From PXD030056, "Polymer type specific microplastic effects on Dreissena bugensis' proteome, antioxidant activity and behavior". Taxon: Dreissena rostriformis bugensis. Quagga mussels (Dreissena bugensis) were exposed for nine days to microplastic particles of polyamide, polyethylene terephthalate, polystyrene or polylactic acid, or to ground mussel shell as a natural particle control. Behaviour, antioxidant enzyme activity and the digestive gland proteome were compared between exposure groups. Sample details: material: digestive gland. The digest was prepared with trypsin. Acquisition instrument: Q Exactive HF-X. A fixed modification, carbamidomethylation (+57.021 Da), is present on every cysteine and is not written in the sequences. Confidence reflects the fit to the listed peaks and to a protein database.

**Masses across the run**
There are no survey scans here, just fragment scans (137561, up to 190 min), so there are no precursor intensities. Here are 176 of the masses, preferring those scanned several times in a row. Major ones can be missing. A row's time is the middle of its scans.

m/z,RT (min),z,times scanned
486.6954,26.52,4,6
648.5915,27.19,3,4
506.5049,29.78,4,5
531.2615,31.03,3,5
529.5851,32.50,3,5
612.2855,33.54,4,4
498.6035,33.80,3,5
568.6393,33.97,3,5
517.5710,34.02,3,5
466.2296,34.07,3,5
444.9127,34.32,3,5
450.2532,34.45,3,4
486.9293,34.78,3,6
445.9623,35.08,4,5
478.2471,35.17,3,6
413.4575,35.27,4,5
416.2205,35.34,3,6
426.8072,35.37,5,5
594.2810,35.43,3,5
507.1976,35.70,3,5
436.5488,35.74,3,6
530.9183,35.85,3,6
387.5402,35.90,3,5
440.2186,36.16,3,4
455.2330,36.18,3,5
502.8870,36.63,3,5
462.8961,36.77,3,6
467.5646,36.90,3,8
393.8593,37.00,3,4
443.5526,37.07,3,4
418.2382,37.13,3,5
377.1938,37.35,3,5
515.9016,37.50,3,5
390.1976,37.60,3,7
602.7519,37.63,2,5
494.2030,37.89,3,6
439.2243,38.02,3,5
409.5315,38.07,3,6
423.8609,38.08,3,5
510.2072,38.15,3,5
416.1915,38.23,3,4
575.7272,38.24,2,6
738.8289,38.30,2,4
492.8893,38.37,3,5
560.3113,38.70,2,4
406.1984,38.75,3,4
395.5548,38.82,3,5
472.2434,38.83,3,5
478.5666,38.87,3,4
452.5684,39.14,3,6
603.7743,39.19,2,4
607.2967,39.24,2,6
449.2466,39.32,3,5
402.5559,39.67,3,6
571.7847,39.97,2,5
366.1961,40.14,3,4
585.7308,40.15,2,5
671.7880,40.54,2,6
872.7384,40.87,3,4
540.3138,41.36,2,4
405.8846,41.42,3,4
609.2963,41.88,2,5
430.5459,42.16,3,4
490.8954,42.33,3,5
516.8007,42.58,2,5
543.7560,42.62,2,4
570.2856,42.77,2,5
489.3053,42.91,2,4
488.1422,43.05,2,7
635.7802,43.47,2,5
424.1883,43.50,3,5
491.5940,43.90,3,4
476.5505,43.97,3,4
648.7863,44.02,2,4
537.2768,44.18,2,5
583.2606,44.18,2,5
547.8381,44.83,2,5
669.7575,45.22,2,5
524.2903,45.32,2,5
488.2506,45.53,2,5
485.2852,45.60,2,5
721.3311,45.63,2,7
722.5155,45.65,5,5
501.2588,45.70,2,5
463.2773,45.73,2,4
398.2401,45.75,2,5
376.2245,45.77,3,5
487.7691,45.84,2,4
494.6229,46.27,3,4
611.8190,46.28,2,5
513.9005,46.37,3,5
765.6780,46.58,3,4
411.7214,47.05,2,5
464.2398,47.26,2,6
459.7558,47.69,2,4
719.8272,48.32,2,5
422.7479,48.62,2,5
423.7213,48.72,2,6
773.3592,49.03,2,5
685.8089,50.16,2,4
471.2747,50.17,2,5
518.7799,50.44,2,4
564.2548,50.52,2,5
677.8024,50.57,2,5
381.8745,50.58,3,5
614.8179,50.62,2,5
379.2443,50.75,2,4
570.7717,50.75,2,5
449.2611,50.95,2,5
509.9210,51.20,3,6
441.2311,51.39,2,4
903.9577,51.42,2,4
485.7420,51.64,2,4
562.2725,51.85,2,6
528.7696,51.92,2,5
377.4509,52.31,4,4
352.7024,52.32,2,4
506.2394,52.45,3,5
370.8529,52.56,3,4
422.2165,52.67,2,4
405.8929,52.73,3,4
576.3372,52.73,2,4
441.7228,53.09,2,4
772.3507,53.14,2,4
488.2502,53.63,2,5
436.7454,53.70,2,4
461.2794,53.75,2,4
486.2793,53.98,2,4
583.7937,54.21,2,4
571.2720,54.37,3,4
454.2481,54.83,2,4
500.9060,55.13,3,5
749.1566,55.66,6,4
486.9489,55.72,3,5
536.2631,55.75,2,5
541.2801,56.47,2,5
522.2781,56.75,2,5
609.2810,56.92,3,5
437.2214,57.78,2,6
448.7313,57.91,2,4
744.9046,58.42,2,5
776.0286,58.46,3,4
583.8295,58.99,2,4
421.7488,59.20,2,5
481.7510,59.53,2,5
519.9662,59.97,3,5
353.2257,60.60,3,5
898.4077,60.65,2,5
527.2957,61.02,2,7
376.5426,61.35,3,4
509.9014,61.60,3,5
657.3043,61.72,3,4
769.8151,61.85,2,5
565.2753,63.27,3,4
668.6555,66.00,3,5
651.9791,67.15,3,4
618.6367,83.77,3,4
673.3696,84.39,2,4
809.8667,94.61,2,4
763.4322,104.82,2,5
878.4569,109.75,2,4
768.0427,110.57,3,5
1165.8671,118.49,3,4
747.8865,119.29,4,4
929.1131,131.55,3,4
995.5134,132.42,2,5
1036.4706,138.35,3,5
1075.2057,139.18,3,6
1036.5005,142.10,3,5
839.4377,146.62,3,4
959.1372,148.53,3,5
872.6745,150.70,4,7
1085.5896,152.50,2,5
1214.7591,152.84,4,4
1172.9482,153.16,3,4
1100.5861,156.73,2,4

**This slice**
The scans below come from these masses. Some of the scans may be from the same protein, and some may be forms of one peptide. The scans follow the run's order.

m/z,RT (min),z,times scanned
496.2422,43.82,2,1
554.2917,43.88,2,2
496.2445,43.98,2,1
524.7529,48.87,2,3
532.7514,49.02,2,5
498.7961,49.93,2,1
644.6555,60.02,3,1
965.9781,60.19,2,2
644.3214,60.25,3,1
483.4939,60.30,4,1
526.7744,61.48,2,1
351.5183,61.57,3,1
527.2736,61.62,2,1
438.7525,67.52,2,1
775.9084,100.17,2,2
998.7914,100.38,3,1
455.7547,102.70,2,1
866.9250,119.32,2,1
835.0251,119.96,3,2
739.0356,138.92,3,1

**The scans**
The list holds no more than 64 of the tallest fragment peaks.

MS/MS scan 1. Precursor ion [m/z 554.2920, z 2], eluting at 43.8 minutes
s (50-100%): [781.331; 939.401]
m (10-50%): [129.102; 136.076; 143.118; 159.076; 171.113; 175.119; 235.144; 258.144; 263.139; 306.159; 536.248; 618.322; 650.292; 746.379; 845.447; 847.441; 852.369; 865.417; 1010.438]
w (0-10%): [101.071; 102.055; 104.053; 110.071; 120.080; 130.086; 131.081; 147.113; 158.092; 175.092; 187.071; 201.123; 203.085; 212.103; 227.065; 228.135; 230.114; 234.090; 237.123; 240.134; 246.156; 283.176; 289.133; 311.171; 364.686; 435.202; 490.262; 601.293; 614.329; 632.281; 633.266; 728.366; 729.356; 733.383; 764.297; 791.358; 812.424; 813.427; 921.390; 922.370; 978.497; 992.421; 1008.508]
Rank 1: VYVQQTVDR - high
From: Uncharacterized protein (DPMN_014660, A0A9D4NA31, Dreissena polymorpha)
Peak identities:
a2 235.144
y7 845.447
y1 175.119
imm. Y 136.076
b2 263.139
y6 746.379
b5 618.322
b4 490.262
y6-NH3 729.356
y8 1008.508
b5-NH3 601.293
y6-H2O 728.366
y1-NH3 158.092
y6-H2O 2+ 364.686
imm. Q 101.071
y4-NH3 2+ 237.123
Further peaks fit a co-eluting peptide: VASAMNTEMR, charge 2, m/z 555.26; its peaks: b2 171.113, b3 258.144, y2 306.159, y3 435.202, y4 536.248, y5 650.292, y6 781.331, y7 852.369, y8 939.401, y9 1010.438

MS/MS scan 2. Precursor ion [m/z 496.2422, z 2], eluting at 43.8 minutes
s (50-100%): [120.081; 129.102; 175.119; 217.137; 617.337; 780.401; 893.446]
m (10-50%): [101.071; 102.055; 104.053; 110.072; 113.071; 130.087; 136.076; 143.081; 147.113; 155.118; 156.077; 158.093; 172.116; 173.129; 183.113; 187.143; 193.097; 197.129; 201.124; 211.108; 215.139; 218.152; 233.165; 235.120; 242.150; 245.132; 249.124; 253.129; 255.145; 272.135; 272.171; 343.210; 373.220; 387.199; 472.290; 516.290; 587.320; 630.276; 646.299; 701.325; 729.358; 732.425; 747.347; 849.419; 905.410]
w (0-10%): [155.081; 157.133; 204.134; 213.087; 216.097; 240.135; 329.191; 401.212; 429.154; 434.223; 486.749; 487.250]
Rank 1: MITPDTDAK - medium
From: ATP synthase alpha subunit C-terminal domain-containing protein (DPMN_112918, A0A9D4KHR7, Dreissena polymorpha), if the peptide is right
Peak identities:
y1-H2O 129.102
a2 217.137
y1 147.113
y7 747.347
y6 646.299
y1-NH3 130.087
imm. M 104.053
y2-NH3 201.124
b2 245.132
y2 218.152
y4 434.223

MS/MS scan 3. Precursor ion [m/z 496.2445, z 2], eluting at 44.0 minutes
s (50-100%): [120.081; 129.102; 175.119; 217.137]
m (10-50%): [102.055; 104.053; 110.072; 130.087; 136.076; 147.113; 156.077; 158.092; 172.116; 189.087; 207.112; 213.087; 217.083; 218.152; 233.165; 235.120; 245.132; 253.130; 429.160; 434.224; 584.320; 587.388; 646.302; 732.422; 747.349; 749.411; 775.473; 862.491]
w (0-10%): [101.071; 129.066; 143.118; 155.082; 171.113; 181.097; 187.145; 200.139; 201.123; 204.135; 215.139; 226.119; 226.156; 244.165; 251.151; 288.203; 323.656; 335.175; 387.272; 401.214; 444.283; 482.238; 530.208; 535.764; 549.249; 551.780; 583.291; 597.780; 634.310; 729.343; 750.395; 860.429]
Rank 1: MITPDTDAK - high
From: ATP synthase alpha subunit C-terminal domain-containing protein (DPMN_112918, A0A9D4KHR7, Dreissena polymorpha)
Peak identities:
y1-H2O 129.102
a2 217.137
y6 646.302
y7 747.349
y1 147.113
imm. M 104.053
b2 245.132
y2 218.152
y4 434.224
y1-NH3 130.087
int. PDTD 429.160
y2-H2O 200.139
y7-H2O 729.343
y5 549.249
y6 2+ 323.656
y2-NH3 201.123
y8 860.429

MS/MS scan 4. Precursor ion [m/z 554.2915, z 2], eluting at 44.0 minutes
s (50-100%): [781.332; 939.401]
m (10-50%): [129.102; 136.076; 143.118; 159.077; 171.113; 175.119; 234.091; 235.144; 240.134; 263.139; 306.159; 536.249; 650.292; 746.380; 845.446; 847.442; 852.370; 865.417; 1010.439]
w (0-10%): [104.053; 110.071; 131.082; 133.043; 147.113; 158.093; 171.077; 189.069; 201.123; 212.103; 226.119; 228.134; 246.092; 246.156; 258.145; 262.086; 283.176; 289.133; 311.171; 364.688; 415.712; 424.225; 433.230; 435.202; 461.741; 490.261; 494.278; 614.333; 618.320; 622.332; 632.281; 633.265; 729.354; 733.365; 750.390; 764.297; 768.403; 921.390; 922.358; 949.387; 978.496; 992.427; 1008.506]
The same precursor as scan 1 and at about the same time. Recurring here: scan 1's b2, b4, b5, y1, y6, y7 and y8.
Rank 1: VYVQQTVDR - high
From: Uncharacterized protein (DPMN_014660, A0A9D4NA31, Dreissena polymorpha)
Peak identities:
y1 175.119
a2 235.144
y7 845.446
b2 263.139
imm. Y 136.076
y6 746.380
b5 618.320
y6-NH3 729.354
b4 490.261
y8 1008.506
y6-H2O 2+ 364.688
y1-NH3 158.093
Further peaks fit a co-eluting peptide: VASAMNTEMR, charge 2, m/z 555.26; its peaks: b2 171.113, b3 258.145, y2 306.159, y3 435.202, y4 536.249, y5 650.292, y6 781.332, y7 852.370, y8 939.401, y9 1010.439

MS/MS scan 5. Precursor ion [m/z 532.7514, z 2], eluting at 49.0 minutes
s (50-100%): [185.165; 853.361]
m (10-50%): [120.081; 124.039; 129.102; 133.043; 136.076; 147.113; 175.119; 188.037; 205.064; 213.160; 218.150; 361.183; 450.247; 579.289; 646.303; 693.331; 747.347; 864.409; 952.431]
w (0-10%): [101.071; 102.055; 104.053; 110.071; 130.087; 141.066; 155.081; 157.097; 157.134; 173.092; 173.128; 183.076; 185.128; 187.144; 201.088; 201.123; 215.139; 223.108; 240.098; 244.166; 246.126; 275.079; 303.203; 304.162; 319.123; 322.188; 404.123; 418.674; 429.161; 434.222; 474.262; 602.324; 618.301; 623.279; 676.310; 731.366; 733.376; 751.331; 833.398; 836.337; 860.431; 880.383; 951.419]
Relative to scan 3, the neutral mass is about 73.01 Da heavier. Recurring here: scan 3's y1, y2, y4, y6, y7 and y8.
Rank 1: GM[+15.9949]ITPDTDAK - high
From: ATP synthase alpha subunit C-terminal domain-containing protein (DPMN_112918, A0A9D4KHR7, Dreissena polymorpha)
Peak identities:
y6 646.303
b2 205.064
y1-H2O 129.102
y7 747.347
y1 147.113
y2 218.150
y8 860.431
imm. M 104.053
y1-NH3 130.087
y4 434.222
b2-CH4SO 141.066
y2-NH3 201.123
Further peaks fit a co-eluting peptide: EAMEQLGER, charge 2, m/z 531.75; its peaks: y1 175.119, b2 201.088, y2 304.162, y3 361.183, y4 474.262, y5 602.324, y6 731.366

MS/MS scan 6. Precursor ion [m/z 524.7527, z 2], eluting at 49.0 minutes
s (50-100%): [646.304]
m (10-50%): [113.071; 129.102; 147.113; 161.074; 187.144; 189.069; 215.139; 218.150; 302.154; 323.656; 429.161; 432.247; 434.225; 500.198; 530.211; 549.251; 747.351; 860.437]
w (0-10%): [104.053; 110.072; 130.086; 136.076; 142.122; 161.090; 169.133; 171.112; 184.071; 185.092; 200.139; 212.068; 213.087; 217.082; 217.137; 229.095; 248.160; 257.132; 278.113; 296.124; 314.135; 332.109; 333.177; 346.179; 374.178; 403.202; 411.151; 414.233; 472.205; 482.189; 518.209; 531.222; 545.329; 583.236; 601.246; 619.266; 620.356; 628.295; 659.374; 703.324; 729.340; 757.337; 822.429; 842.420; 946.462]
Compared with scan 5, the neutral mass is about 16.00 Da lighter. Shared peaks include that scan's y1, y2, y4, y6, y7 and y8. Moved by the same mass: that scan's b2 to 189.069.
Rank 1: GMITPDTDAK - high
From: ATP synthase alpha subunit C-terminal domain-containing protein (DPMN_112918, A0A9D4KHR7, Dreissena polymorpha)
Peak identities:
y6 646.304
y7 747.351
a2 161.074
b2 189.069
int. PDTD 429.161
int. IT 215.139
y4 434.225
y2 218.150
int. IT-CO 187.144
y6 2+ 323.656
y8 860.437
y1-H2O 129.102
int. PDTDA 500.198
y5 549.251
b3 302.154
y1 147.113
b4 403.202
int. TPD 314.135
y3 333.177
y6-H2O 628.295
int. PD 213.087
y7-H2O 729.340
y1-NH3 130.086
y2-H2O 200.139
y8-H2O 842.420
imm. M 104.053
y7 2+ 374.178
int. DT 217.082
int. MIT 346.179
int. DTD 332.109
int. PD-CO 185.092
int. TPD-H2O 296.124

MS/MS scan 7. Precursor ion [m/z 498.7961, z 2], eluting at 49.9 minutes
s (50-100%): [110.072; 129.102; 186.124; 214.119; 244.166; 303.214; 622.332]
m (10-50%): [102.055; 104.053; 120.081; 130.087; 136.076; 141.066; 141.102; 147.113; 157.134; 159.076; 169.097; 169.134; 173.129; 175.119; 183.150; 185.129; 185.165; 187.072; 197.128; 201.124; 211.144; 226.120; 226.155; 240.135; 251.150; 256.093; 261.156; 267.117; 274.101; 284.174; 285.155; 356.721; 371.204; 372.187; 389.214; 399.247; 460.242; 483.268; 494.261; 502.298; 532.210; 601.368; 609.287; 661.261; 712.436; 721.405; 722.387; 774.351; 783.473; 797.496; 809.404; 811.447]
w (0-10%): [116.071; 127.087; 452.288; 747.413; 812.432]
Rank 1: NVAPIIQNK - high
From: Cadherin domain-containing protein (DPMN_025864, A0A9D4RC79, Dreissena polymorpha)
Peak identities:
y1-H2O 129.102
a2 186.124
b2 214.119
y6 712.436
y1 147.113
y7 783.473
y4 502.298
y1-NH3 130.087
y3-NH3 372.187
y3 389.214
b3 285.155
y2 261.156
y6 2+ 356.721
y3-H2O 371.204
int. PIIQ 452.288

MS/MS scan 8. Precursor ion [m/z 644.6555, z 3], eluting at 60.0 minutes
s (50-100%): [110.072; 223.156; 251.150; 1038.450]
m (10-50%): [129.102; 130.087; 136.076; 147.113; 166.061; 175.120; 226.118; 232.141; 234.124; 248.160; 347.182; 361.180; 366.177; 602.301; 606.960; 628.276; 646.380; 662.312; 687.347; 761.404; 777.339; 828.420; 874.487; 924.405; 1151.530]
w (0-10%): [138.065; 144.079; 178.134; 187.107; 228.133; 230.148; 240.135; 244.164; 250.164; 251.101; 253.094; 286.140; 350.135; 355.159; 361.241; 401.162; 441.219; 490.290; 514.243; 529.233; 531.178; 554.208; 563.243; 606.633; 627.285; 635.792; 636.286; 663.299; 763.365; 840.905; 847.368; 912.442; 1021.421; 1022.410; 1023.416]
Rank 1: LHDYDGNNKLDGVEITK as its M+1 isotope - high
From: EF-hand domain-containing protein (DPMN_088475, A0A9D4KVX7, Dreissena polymorpha)
Peak identities:
b2 251.150
imm. H 110.072
a2 223.156
y1-H2O 129.102
y2 248.160
y8 874.487
y7 761.404
y1 147.113
imm. Y 136.076
b3 366.177
b14-NH3 2+ 777.339
y6 646.380
y1-NH3 130.087
y15 2+ 840.905
int. HD 253.094
y3 361.241
y4 490.290
int. LDG 286.140
y2-H2O 230.148

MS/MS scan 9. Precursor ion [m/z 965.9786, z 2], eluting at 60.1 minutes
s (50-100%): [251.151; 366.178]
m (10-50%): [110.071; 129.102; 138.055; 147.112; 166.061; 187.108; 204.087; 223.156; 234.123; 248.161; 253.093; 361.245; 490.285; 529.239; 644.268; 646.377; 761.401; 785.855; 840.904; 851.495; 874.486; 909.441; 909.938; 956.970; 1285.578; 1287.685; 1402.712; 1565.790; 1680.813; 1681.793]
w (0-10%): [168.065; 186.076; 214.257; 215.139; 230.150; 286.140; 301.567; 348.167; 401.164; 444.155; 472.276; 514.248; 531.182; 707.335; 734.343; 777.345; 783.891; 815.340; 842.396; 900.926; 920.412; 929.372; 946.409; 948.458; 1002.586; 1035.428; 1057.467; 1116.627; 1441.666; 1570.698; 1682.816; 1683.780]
Rank 1: LHDYDGNNKLDGVEITK - high
From: EF-hand domain-containing protein (DPMN_088475, A0A9D4KVX7, Dreissena polymorpha)
Peak identities:
b2 251.151
b3 366.178
y2 248.161
y6 646.377
y16 2+ 13C 909.938
y12 1287.685
y16 2+ 909.441
b5 644.268
y3 361.245
y4 490.285
y1-H2O 129.102
a2 223.156
y7 761.401
int. HD 253.093
y15 1680.813
imm. H 110.071
b14 2+ 785.855
y15 2+ 840.904
y1 147.112
y8 874.486
b11 1285.578
prec-H2O 2+ 956.970
y14 1565.790
b4 529.239
y13 1402.712
int. HDYD 531.182
y2-H2O 230.150
b7 815.340
b3-H2O 348.167
y9 1002.586
y10 1116.627
b14-NH3 2+ 777.345
b8 929.372
y16-NH3 2+ 900.926
b14 1570.698
y4-H2O 472.276
b15 1683.780
b9 1057.467
int. LDG 286.140
b15 2+ 842.396
int. IT 215.139
b13 1441.666
int. DGVE 401.164

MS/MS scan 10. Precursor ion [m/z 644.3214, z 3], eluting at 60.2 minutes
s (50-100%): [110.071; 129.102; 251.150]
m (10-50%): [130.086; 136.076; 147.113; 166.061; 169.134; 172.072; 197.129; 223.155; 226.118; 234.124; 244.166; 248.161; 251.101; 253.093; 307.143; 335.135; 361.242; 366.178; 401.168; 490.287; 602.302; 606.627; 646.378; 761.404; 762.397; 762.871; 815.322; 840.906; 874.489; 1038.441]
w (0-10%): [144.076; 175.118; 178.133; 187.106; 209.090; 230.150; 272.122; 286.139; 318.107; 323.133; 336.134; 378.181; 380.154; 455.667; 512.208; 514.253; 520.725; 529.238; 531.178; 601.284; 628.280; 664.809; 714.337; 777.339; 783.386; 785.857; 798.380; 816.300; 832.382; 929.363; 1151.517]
The same neutral mass as scan 9, at another charge and at about the same time. Shared peaks include that scan's y1, y2, y3, y4, y6, y7, y8 and y15 2+.
Rank 1: LHDYDGNNKLDGVEITK - high
From: EF-hand domain-containing protein (DPMN_088475, A0A9D4KVX7, Dreissena polymorpha)
Peak identities:
b2 251.150
y1-H2O 129.102
imm. H 110.071
y2 248.161
y7 761.404
y8 874.489
a2 223.155
imm. Y 136.076
y1 147.113
y6 646.378
b3 366.178
y15 2+ 840.906
int. HD 253.093
y3 361.242
y1-NH3 130.086
y16 3+ 606.627
int. GN 172.072
int. DGVE 401.168
y4 490.287
b7 815.322
y2-H2O 230.150
b4 529.238
int. DGV 272.122
b14-NH3 2+ 777.339
b14 2+ 785.857
b8 929.363
b9-NH3 2+ 520.725
y14 2+ 783.386
int. LDG 286.139
int. GN-CO 144.076

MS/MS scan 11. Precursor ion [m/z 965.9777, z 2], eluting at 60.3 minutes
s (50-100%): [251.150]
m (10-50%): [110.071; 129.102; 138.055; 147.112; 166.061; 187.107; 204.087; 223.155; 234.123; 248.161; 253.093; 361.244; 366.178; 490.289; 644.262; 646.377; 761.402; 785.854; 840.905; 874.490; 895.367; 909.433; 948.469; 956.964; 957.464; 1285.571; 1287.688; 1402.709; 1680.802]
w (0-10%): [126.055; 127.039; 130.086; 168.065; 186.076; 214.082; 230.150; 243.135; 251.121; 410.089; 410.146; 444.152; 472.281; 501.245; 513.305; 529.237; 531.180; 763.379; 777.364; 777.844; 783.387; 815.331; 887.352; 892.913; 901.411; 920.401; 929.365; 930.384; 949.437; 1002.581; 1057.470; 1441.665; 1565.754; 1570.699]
The same neutral mass as scan 10, at another charge and at about the same time. The peaks in common include that scan's y2, y3, y4, y6, y7, y8, y14 2+ and y15 2+.
Rank 1: LHDYDGNNKLDGVEITK - high
From: EF-hand domain-containing protein (DPMN_088475, A0A9D4KVX7, Dreissena polymorpha)
Peak identities:
b2 251.150
b3 366.178
y6 646.377
y2 248.161
b5 644.262
y3 361.244
y4 490.289
y16 2+ 909.433
y12 1287.688
y8 874.490
prec-NH3 2+ 957.464
y1 147.112
a2 223.155
y1-H2O 129.102
y7 761.402
int. HD 253.093
y15 2+ 840.905
b11 1285.571
imm. H 110.071
y15 1680.802
b14 2+ 785.854
y13 1402.709
prec-H2O 2+ 956.964
b13 1441.665
y14 1565.754
y2-H2O 230.150
b4 529.237
int. HDYD 531.180
b7 815.331
y9 1002.581
b14 1570.699
y14 2+ 783.387
b9 1057.470
b8 929.365
y4-H2O 472.281
a4 501.245
y1-NH3 130.086
b16 2+ 892.913
int. EI 243.135

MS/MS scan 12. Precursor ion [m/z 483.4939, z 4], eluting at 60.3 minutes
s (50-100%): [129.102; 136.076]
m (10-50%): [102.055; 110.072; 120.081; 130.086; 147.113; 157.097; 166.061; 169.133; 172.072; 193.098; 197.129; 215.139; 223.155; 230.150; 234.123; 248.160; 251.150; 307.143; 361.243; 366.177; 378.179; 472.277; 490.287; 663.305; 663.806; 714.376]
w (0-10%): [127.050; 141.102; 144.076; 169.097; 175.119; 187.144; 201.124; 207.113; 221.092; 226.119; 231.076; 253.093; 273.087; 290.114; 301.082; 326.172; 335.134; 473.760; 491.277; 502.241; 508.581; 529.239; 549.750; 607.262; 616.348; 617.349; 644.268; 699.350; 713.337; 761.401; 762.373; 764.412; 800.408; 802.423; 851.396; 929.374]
The same neutral mass as scan 9, in a different charge state and at about the same time. Shared peaks include that scan's b4, b5, b8, y1, y2, y3, y4 and y7.
Rank 1: LHDYDGNNKLDGVEITK - high
From: EF-hand domain-containing protein (DPMN_088475, A0A9D4KVX7, Dreissena polymorpha)
Peak identities:
imm. Y 136.076
y1-H2O 129.102
b2 251.150
y1 147.113
y2 248.160
y4 490.287
y1-NH3 130.086
imm. H 110.072
int. IT-H2O 197.129
b3 366.177
y4-H2O 472.277
y3 361.243
imm. E 102.055
int. IT 215.139
int. GN 172.072
a2 223.155
int. GV 157.097
y2-H2O 230.150
b4 529.239
b5 644.268
int. IT-CO 187.144
int. GN-CO 144.076
int. HD 253.093
y7 761.401
b8 929.374

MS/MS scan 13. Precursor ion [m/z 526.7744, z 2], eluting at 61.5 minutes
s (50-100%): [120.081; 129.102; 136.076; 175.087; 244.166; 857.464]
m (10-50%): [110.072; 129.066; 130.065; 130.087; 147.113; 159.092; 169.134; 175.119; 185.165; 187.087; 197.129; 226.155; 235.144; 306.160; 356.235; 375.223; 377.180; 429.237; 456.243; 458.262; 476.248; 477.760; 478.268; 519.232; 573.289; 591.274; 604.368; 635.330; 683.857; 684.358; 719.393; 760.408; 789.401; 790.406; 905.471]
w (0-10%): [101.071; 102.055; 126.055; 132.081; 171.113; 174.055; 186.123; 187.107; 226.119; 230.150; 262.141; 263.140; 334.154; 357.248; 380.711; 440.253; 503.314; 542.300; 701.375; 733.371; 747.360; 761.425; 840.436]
Rank 1: FWDTKLDK - high
From: Uncharacterized protein (DPMN_014660, A0A9D4NA31, Dreissena polymorpha)
Peak identities:
imm. F 120.081
y1-H2O 129.102
y6 719.393
a2 306.160
y1 147.113
imm. W 159.092
y7 905.471
y1-NH3 130.087
y5 604.368
int. DTKL 458.262
y3 375.223
b2 334.154
y2 262.141
y6-H2O 701.375
y4 503.314

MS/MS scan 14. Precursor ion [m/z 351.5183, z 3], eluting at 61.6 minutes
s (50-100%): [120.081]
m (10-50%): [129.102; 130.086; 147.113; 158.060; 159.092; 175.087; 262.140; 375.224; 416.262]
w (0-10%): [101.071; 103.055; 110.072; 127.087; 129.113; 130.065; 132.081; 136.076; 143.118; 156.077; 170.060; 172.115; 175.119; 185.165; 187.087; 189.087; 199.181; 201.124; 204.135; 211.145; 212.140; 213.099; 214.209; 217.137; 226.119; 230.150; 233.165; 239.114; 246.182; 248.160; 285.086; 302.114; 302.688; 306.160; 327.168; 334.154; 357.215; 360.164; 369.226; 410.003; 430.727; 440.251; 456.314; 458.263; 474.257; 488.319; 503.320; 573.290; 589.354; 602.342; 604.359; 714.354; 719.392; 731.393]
Same neutral mass as scan 13, at another charge and at about the same time. Shared peaks include scan 13's b2, y1, y2, y3, y4, y5 and y6.
Rank 1: FWDTKLDK - high
From: Uncharacterized protein (DPMN_014660, A0A9D4NA31, Dreissena polymorpha)
Peak identities:
imm. F 120.081
y1-H2O 129.102
imm. W 159.092
y1 147.113
y3 375.224
y1-NH3 130.086
y2 262.140
a2 306.160
int. DTKL 458.263
int. TK 230.150
y6 719.392
y4 503.320
int. WD 302.114
y5 2+ 302.688
y5 604.359
int. TK-H2O 212.140
y3-H2O 357.215
b2 334.154

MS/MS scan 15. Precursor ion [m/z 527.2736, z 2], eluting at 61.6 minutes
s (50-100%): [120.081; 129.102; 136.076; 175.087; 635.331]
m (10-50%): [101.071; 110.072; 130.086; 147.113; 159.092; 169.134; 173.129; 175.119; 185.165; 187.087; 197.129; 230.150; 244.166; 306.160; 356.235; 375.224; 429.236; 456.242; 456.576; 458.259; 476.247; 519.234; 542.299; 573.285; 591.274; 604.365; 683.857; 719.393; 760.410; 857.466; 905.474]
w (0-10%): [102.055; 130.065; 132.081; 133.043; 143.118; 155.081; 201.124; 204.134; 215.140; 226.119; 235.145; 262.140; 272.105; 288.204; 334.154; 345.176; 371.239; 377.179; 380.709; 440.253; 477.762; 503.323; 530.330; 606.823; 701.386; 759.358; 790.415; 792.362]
Rank 1: FWDTKLDK as its M+1 isotope - high
From: Uncharacterized protein (DPMN_014660, A0A9D4NA31, Dreissena polymorpha)
Peak identities:
imm. F 120.081
y1-H2O 129.102
y6 719.393
a2 306.160
y1 147.113
y1-NH3 130.086
imm. W 159.092
y5 604.365
int. DTKL 458.259
y7 905.474
y3 375.224
y2 262.140
b2 334.154
y6-H2O 701.386
y4 503.323
int. DTK 345.176

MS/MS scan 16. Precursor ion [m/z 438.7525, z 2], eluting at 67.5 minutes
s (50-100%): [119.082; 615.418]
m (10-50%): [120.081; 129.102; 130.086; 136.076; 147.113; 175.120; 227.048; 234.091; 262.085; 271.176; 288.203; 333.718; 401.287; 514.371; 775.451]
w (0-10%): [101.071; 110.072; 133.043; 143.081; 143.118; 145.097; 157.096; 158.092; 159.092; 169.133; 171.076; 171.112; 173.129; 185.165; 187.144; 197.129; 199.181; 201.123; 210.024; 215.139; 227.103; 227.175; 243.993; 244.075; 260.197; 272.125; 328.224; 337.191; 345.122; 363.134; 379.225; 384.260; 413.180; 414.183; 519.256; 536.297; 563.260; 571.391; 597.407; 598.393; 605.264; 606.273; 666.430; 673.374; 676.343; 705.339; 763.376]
Rank 1: TCLITLR - low; alternatively TCLTILR - very low
These differ by one swap of neighbours.
From: Cadherin domain-containing protein (DPMN_025864, A0A9D4RC79, Dreissena polymorpha), if the peptide is right
Peak identities for the first candidate:
y5 615.418
y1 175.120
b2 262.085
y6 775.451
y2 288.203
a2 234.091
y2-NH3 271.176
int. LIT 328.224
imm. C(cam) 133.043
y1-NH3 158.092
y5-NH3 598.393
b2-H2O 244.075
y6-H2O 2+ 379.225
y5-H2O 597.407

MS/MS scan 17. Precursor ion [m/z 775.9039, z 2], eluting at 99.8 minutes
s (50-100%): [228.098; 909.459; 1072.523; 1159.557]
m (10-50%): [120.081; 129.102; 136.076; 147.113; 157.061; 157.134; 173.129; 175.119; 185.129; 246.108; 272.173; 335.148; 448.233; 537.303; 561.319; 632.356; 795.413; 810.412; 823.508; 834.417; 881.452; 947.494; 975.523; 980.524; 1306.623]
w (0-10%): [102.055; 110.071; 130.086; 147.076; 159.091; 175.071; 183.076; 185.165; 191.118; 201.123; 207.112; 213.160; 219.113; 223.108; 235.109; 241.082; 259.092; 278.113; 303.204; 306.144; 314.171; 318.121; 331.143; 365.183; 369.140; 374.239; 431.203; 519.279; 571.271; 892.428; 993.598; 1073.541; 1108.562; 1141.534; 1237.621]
Rank 1: ALEEQVACIYAGVK - fairly high
From: ATP synthase alpha subunit C-terminal domain-containing protein (DPMN_112918, A0A9D4KHR7, Dreissena polymorpha)
Peak identities:
b10-H2O 1159.557
y8 881.452
a2 157.134
b2 185.129
y9 980.524
imm. Y 136.076
y1-H2O 129.102
y7 810.412
y1 147.113
y5 537.303
y4 374.239
b3 314.171
b5 571.271
imm. E 102.055
y3 303.204
y11 1237.621
y1-NH3 130.086
int. VAC 331.143
Further peaks fit a co-eluting peptide: SSAFSYNYAIICR, charge 2, m/z 776.37; its peaks: b2 175.071, y1 175.119, b3 246.108, y2 335.148, y3 448.233, y4 561.319, y5 632.356, y6 795.413, y7 909.459, y8 1072.523, y10 1306.623

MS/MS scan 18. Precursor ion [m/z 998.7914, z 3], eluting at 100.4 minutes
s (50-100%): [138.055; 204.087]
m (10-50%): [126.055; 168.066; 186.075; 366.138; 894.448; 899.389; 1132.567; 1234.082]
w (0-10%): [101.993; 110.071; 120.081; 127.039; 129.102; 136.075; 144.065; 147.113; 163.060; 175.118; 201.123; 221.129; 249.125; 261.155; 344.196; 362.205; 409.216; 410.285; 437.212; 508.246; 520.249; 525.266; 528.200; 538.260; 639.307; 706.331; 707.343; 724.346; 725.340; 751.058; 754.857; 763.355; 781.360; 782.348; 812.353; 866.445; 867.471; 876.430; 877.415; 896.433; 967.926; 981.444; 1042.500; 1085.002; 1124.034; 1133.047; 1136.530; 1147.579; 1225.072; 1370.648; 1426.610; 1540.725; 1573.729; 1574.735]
Rank 1: LGEHTWGLPGVYDTVN[+730.2644]YTNK - fairly high
From: Uncharacterized protein (DPMN_014660, A0A9D4NA31, Dreissena polymorpha)
Peak identities:
oxonium HexNAc 204.087
oxonium HexNAc fragment 138.055
oxonium HexNAc-2H2O 168.066
b8 894.448
oxonium HexNAc-H2O 186.075
Y1 2+ 1234.082
Y0 2+ 1132.567
oxonium HexHexNAc 366.138
b7 781.360
b5 538.260
b8-H2O 876.430
y1-H2O 129.102
a8 866.445
b6 724.346
y12 1370.648
y3 362.205
b11 1147.579
b5-H2O 520.249
b4 437.212
y4 525.266
y1 147.113
oxonium HexNAc fragment 144.065
y3-H2O 344.196
imm. Y 136.075
a4 409.216
b7-H2O 763.355
imm. H 110.071
int. TV 201.123
y2 261.155
b14-H2O 2+ 754.857
y5 639.307
oxonium Hex2HexNAc 528.200
b6-H2O 706.331
y4-NH3 508.246

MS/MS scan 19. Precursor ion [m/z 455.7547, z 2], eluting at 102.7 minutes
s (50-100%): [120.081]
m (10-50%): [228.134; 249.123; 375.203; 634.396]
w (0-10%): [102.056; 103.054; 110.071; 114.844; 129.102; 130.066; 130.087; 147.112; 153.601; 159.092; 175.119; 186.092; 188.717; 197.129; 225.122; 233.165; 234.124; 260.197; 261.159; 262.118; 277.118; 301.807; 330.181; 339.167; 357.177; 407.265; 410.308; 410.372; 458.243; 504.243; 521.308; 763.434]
Rank 1: FEINFIK - fairly high
From: Uncharacterized protein (DPMN_014660, A0A9D4NA31, Dreissena polymorpha)
Peak identities:
imm. F 120.081
a2 249.123
int. INF 375.203
int. IN 228.134
y5 634.396
y2 260.197
b2 277.118
y1 147.112
y4 521.308
y6 763.434
y3 407.265
int. EIN-H2O 339.167
y1-H2O 129.102
int. EIN 357.177
int. NF 262.118
int. NF-CO 234.124
b4 504.243
y1-NH3 130.087
y4 2+ 261.159
imm. E 102.056

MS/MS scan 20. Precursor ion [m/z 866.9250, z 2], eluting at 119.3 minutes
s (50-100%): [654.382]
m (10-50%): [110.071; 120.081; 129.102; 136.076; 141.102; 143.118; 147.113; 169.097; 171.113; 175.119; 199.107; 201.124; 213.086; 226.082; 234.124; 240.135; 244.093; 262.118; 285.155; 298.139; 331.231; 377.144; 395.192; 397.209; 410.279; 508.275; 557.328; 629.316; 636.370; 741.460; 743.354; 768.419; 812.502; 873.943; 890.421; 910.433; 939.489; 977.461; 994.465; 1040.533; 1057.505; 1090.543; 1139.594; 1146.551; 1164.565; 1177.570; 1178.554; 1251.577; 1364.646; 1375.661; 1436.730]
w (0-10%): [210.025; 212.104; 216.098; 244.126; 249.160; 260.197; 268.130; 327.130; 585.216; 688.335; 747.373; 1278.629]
Rank 1: ENIPTSLSFNPGNWR as its M+1 isotope - high
From: Cilia- and flagella-associated protein 43 (DPMN_165501, A0A9D4EW76, Dreissena polymorpha)
Peak identities:
b2 244.093
y12 1375.661
imm. F 120.081
y5 629.316
y8 977.461
y10 1177.570
b2-H2O 226.082
y1 175.119
y6 743.354
y7 890.421
y9 1090.543
y11 1278.629
y12 2+ 688.335
a2 216.098

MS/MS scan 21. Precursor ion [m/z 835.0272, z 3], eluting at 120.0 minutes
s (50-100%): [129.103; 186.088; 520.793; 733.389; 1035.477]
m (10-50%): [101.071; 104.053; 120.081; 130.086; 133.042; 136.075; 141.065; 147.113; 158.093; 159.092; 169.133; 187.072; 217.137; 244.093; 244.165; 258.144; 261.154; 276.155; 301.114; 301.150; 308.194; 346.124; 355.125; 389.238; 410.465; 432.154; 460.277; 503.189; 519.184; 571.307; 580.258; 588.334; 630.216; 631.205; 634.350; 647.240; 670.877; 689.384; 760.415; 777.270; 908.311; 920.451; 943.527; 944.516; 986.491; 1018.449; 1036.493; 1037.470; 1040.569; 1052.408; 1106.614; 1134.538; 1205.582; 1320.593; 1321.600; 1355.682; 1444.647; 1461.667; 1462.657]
Rank 1: unassigned

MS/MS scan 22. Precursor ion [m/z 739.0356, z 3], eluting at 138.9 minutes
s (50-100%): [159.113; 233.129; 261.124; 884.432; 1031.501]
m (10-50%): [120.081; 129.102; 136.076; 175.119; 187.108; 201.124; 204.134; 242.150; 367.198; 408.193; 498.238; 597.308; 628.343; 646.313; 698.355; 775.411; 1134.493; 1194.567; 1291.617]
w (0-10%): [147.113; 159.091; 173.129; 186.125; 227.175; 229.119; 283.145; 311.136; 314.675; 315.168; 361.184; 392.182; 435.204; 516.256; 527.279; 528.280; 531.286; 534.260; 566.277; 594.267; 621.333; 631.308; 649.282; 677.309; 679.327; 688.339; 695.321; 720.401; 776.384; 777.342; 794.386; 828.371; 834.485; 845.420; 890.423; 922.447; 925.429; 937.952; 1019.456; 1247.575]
Rank 1: AGLVGELAEKLDEIQDETER - fairly high
From: Cilia- and flagella-associated protein 43 (DPMN_165501, A0A9D4EW76, Dreissena polymorpha)
Peak identities:
b3 242.150
y1 175.119
b15-NH3 2+ 775.411
y9 1134.493
y6 777.342
y16 2+ 937.952
y10 1247.575
y5 649.282
y11 2+ 688.339
y7 890.423
b6 527.279
y8 1019.456
y11-H2O 2+ 679.327
Further peaks fit a co-eluting peptide: DLYANTVLSGGTTM[+15.9949]FPGIADR, charge 3, m/z 739.03; its peaks: b2 229.119, y3 361.184, b3 392.182, y5 531.286, y6 628.343, y8 922.447

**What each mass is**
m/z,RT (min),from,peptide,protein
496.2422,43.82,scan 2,MITPDTDAK (uncertain),"ATP synthase alpha subunit C-terminal domain-containing protein (A0A9D4KHR7), if the peptide is right"
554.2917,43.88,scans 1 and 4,VYVQQTVDR,Uncharacterized protein (A0A9D4NA31)
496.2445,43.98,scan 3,MITPDTDAK,ATP synthase alpha subunit C-terminal domain-containing protein (A0A9D4KHR7)
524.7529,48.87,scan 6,GMITPDTDAK,ATP synthase alpha subunit C-terminal domain-containing protein (A0A9D4KHR7)
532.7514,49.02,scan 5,GM[+15.9949]ITPDTDAK,ATP synthase alpha subunit C-terminal domain-containing protein (A0A9D4KHR7)
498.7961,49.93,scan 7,NVAPIIQNK,Cadherin domain-containing protein (A0A9D4RC79)
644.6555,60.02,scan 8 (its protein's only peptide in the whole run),LHDYDGNNKLDGVEITK as its M+1 isotope,EF-hand domain-containing protein (A0A9D4KVX7) (rests on one peptide)
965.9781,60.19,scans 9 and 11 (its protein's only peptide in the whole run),LHDYDGNNKLDGVEITK,EF-hand domain-containing protein (A0A9D4KVX7) (rests on one peptide)
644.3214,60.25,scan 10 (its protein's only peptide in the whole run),LHDYDGNNKLDGVEITK,EF-hand domain-containing protein (A0A9D4KVX7) (rests on one peptide)
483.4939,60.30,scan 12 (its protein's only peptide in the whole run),LHDYDGNNKLDGVEITK,EF-hand domain-containing protein (A0A9D4KVX7) (rests on one peptide)
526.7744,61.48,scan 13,FWDTKLDK,Uncharacterized protein (A0A9D4NA31)
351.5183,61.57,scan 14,FWDTKLDK,Uncharacterized protein (A0A9D4NA31)
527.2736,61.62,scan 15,FWDTKLDK as its M+1 isotope,Uncharacterized protein (A0A9D4NA31)
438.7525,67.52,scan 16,TCLITLR (only a guess),"Cadherin domain-containing protein (A0A9D4RC79), if the peptide is right"
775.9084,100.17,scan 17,ALEEQVACIYAGVK,ATP synthase alpha subunit C-terminal domain-containing protein (A0A9D4KHR7)
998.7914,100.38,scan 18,LGEHTWGLPGVYDTVN[+730.2644]YTNK,Uncharacterized protein (A0A9D4NA31)
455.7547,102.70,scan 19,FEINFIK,Uncharacterized protein (A0A9D4NA31)
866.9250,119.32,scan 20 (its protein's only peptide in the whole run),ENIPTSLSFNPGNWR as its M+1 isotope,Cilia- and flagella-associated protein 43 (A0A9D4EW76) (rests on one peptide)
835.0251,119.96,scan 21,unlabelled,-
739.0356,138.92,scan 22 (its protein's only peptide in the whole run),AGLVGELAEKLDEIQDETER,Cilia- and flagella-associated protein 43 (A0A9D4EW76) (rests on one peptide)

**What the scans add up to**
- Scans 1, 4, 13, 14, 15, 18 and 19: 4 peptides of Uncharacterized protein (DPMN_014660, A0A9D4NA31, Dreissena polymorpha). These scans cover residues 386-405, 428-436, 551-558 and 769-775 of its 776 residues.
- Scans 3, 5, 6 and 17: 3 peptides of ATP synthase alpha subunit C-terminal domain-containing protein (DPMN_112918, A0A9D4KHR7, Dreissena polymorpha). These scans cover residues 2-15 and 52-61 of its 77 residues. Scan 2 may belong here too.
- Scans 20 and 22: 2 peptides of Cilia- and flagella-associated protein 43 (DPMN_165501, A0A9D4EW76, Dreissena polymorpha). These scans cover residues 141-155 and 237-256 of its 549 residues.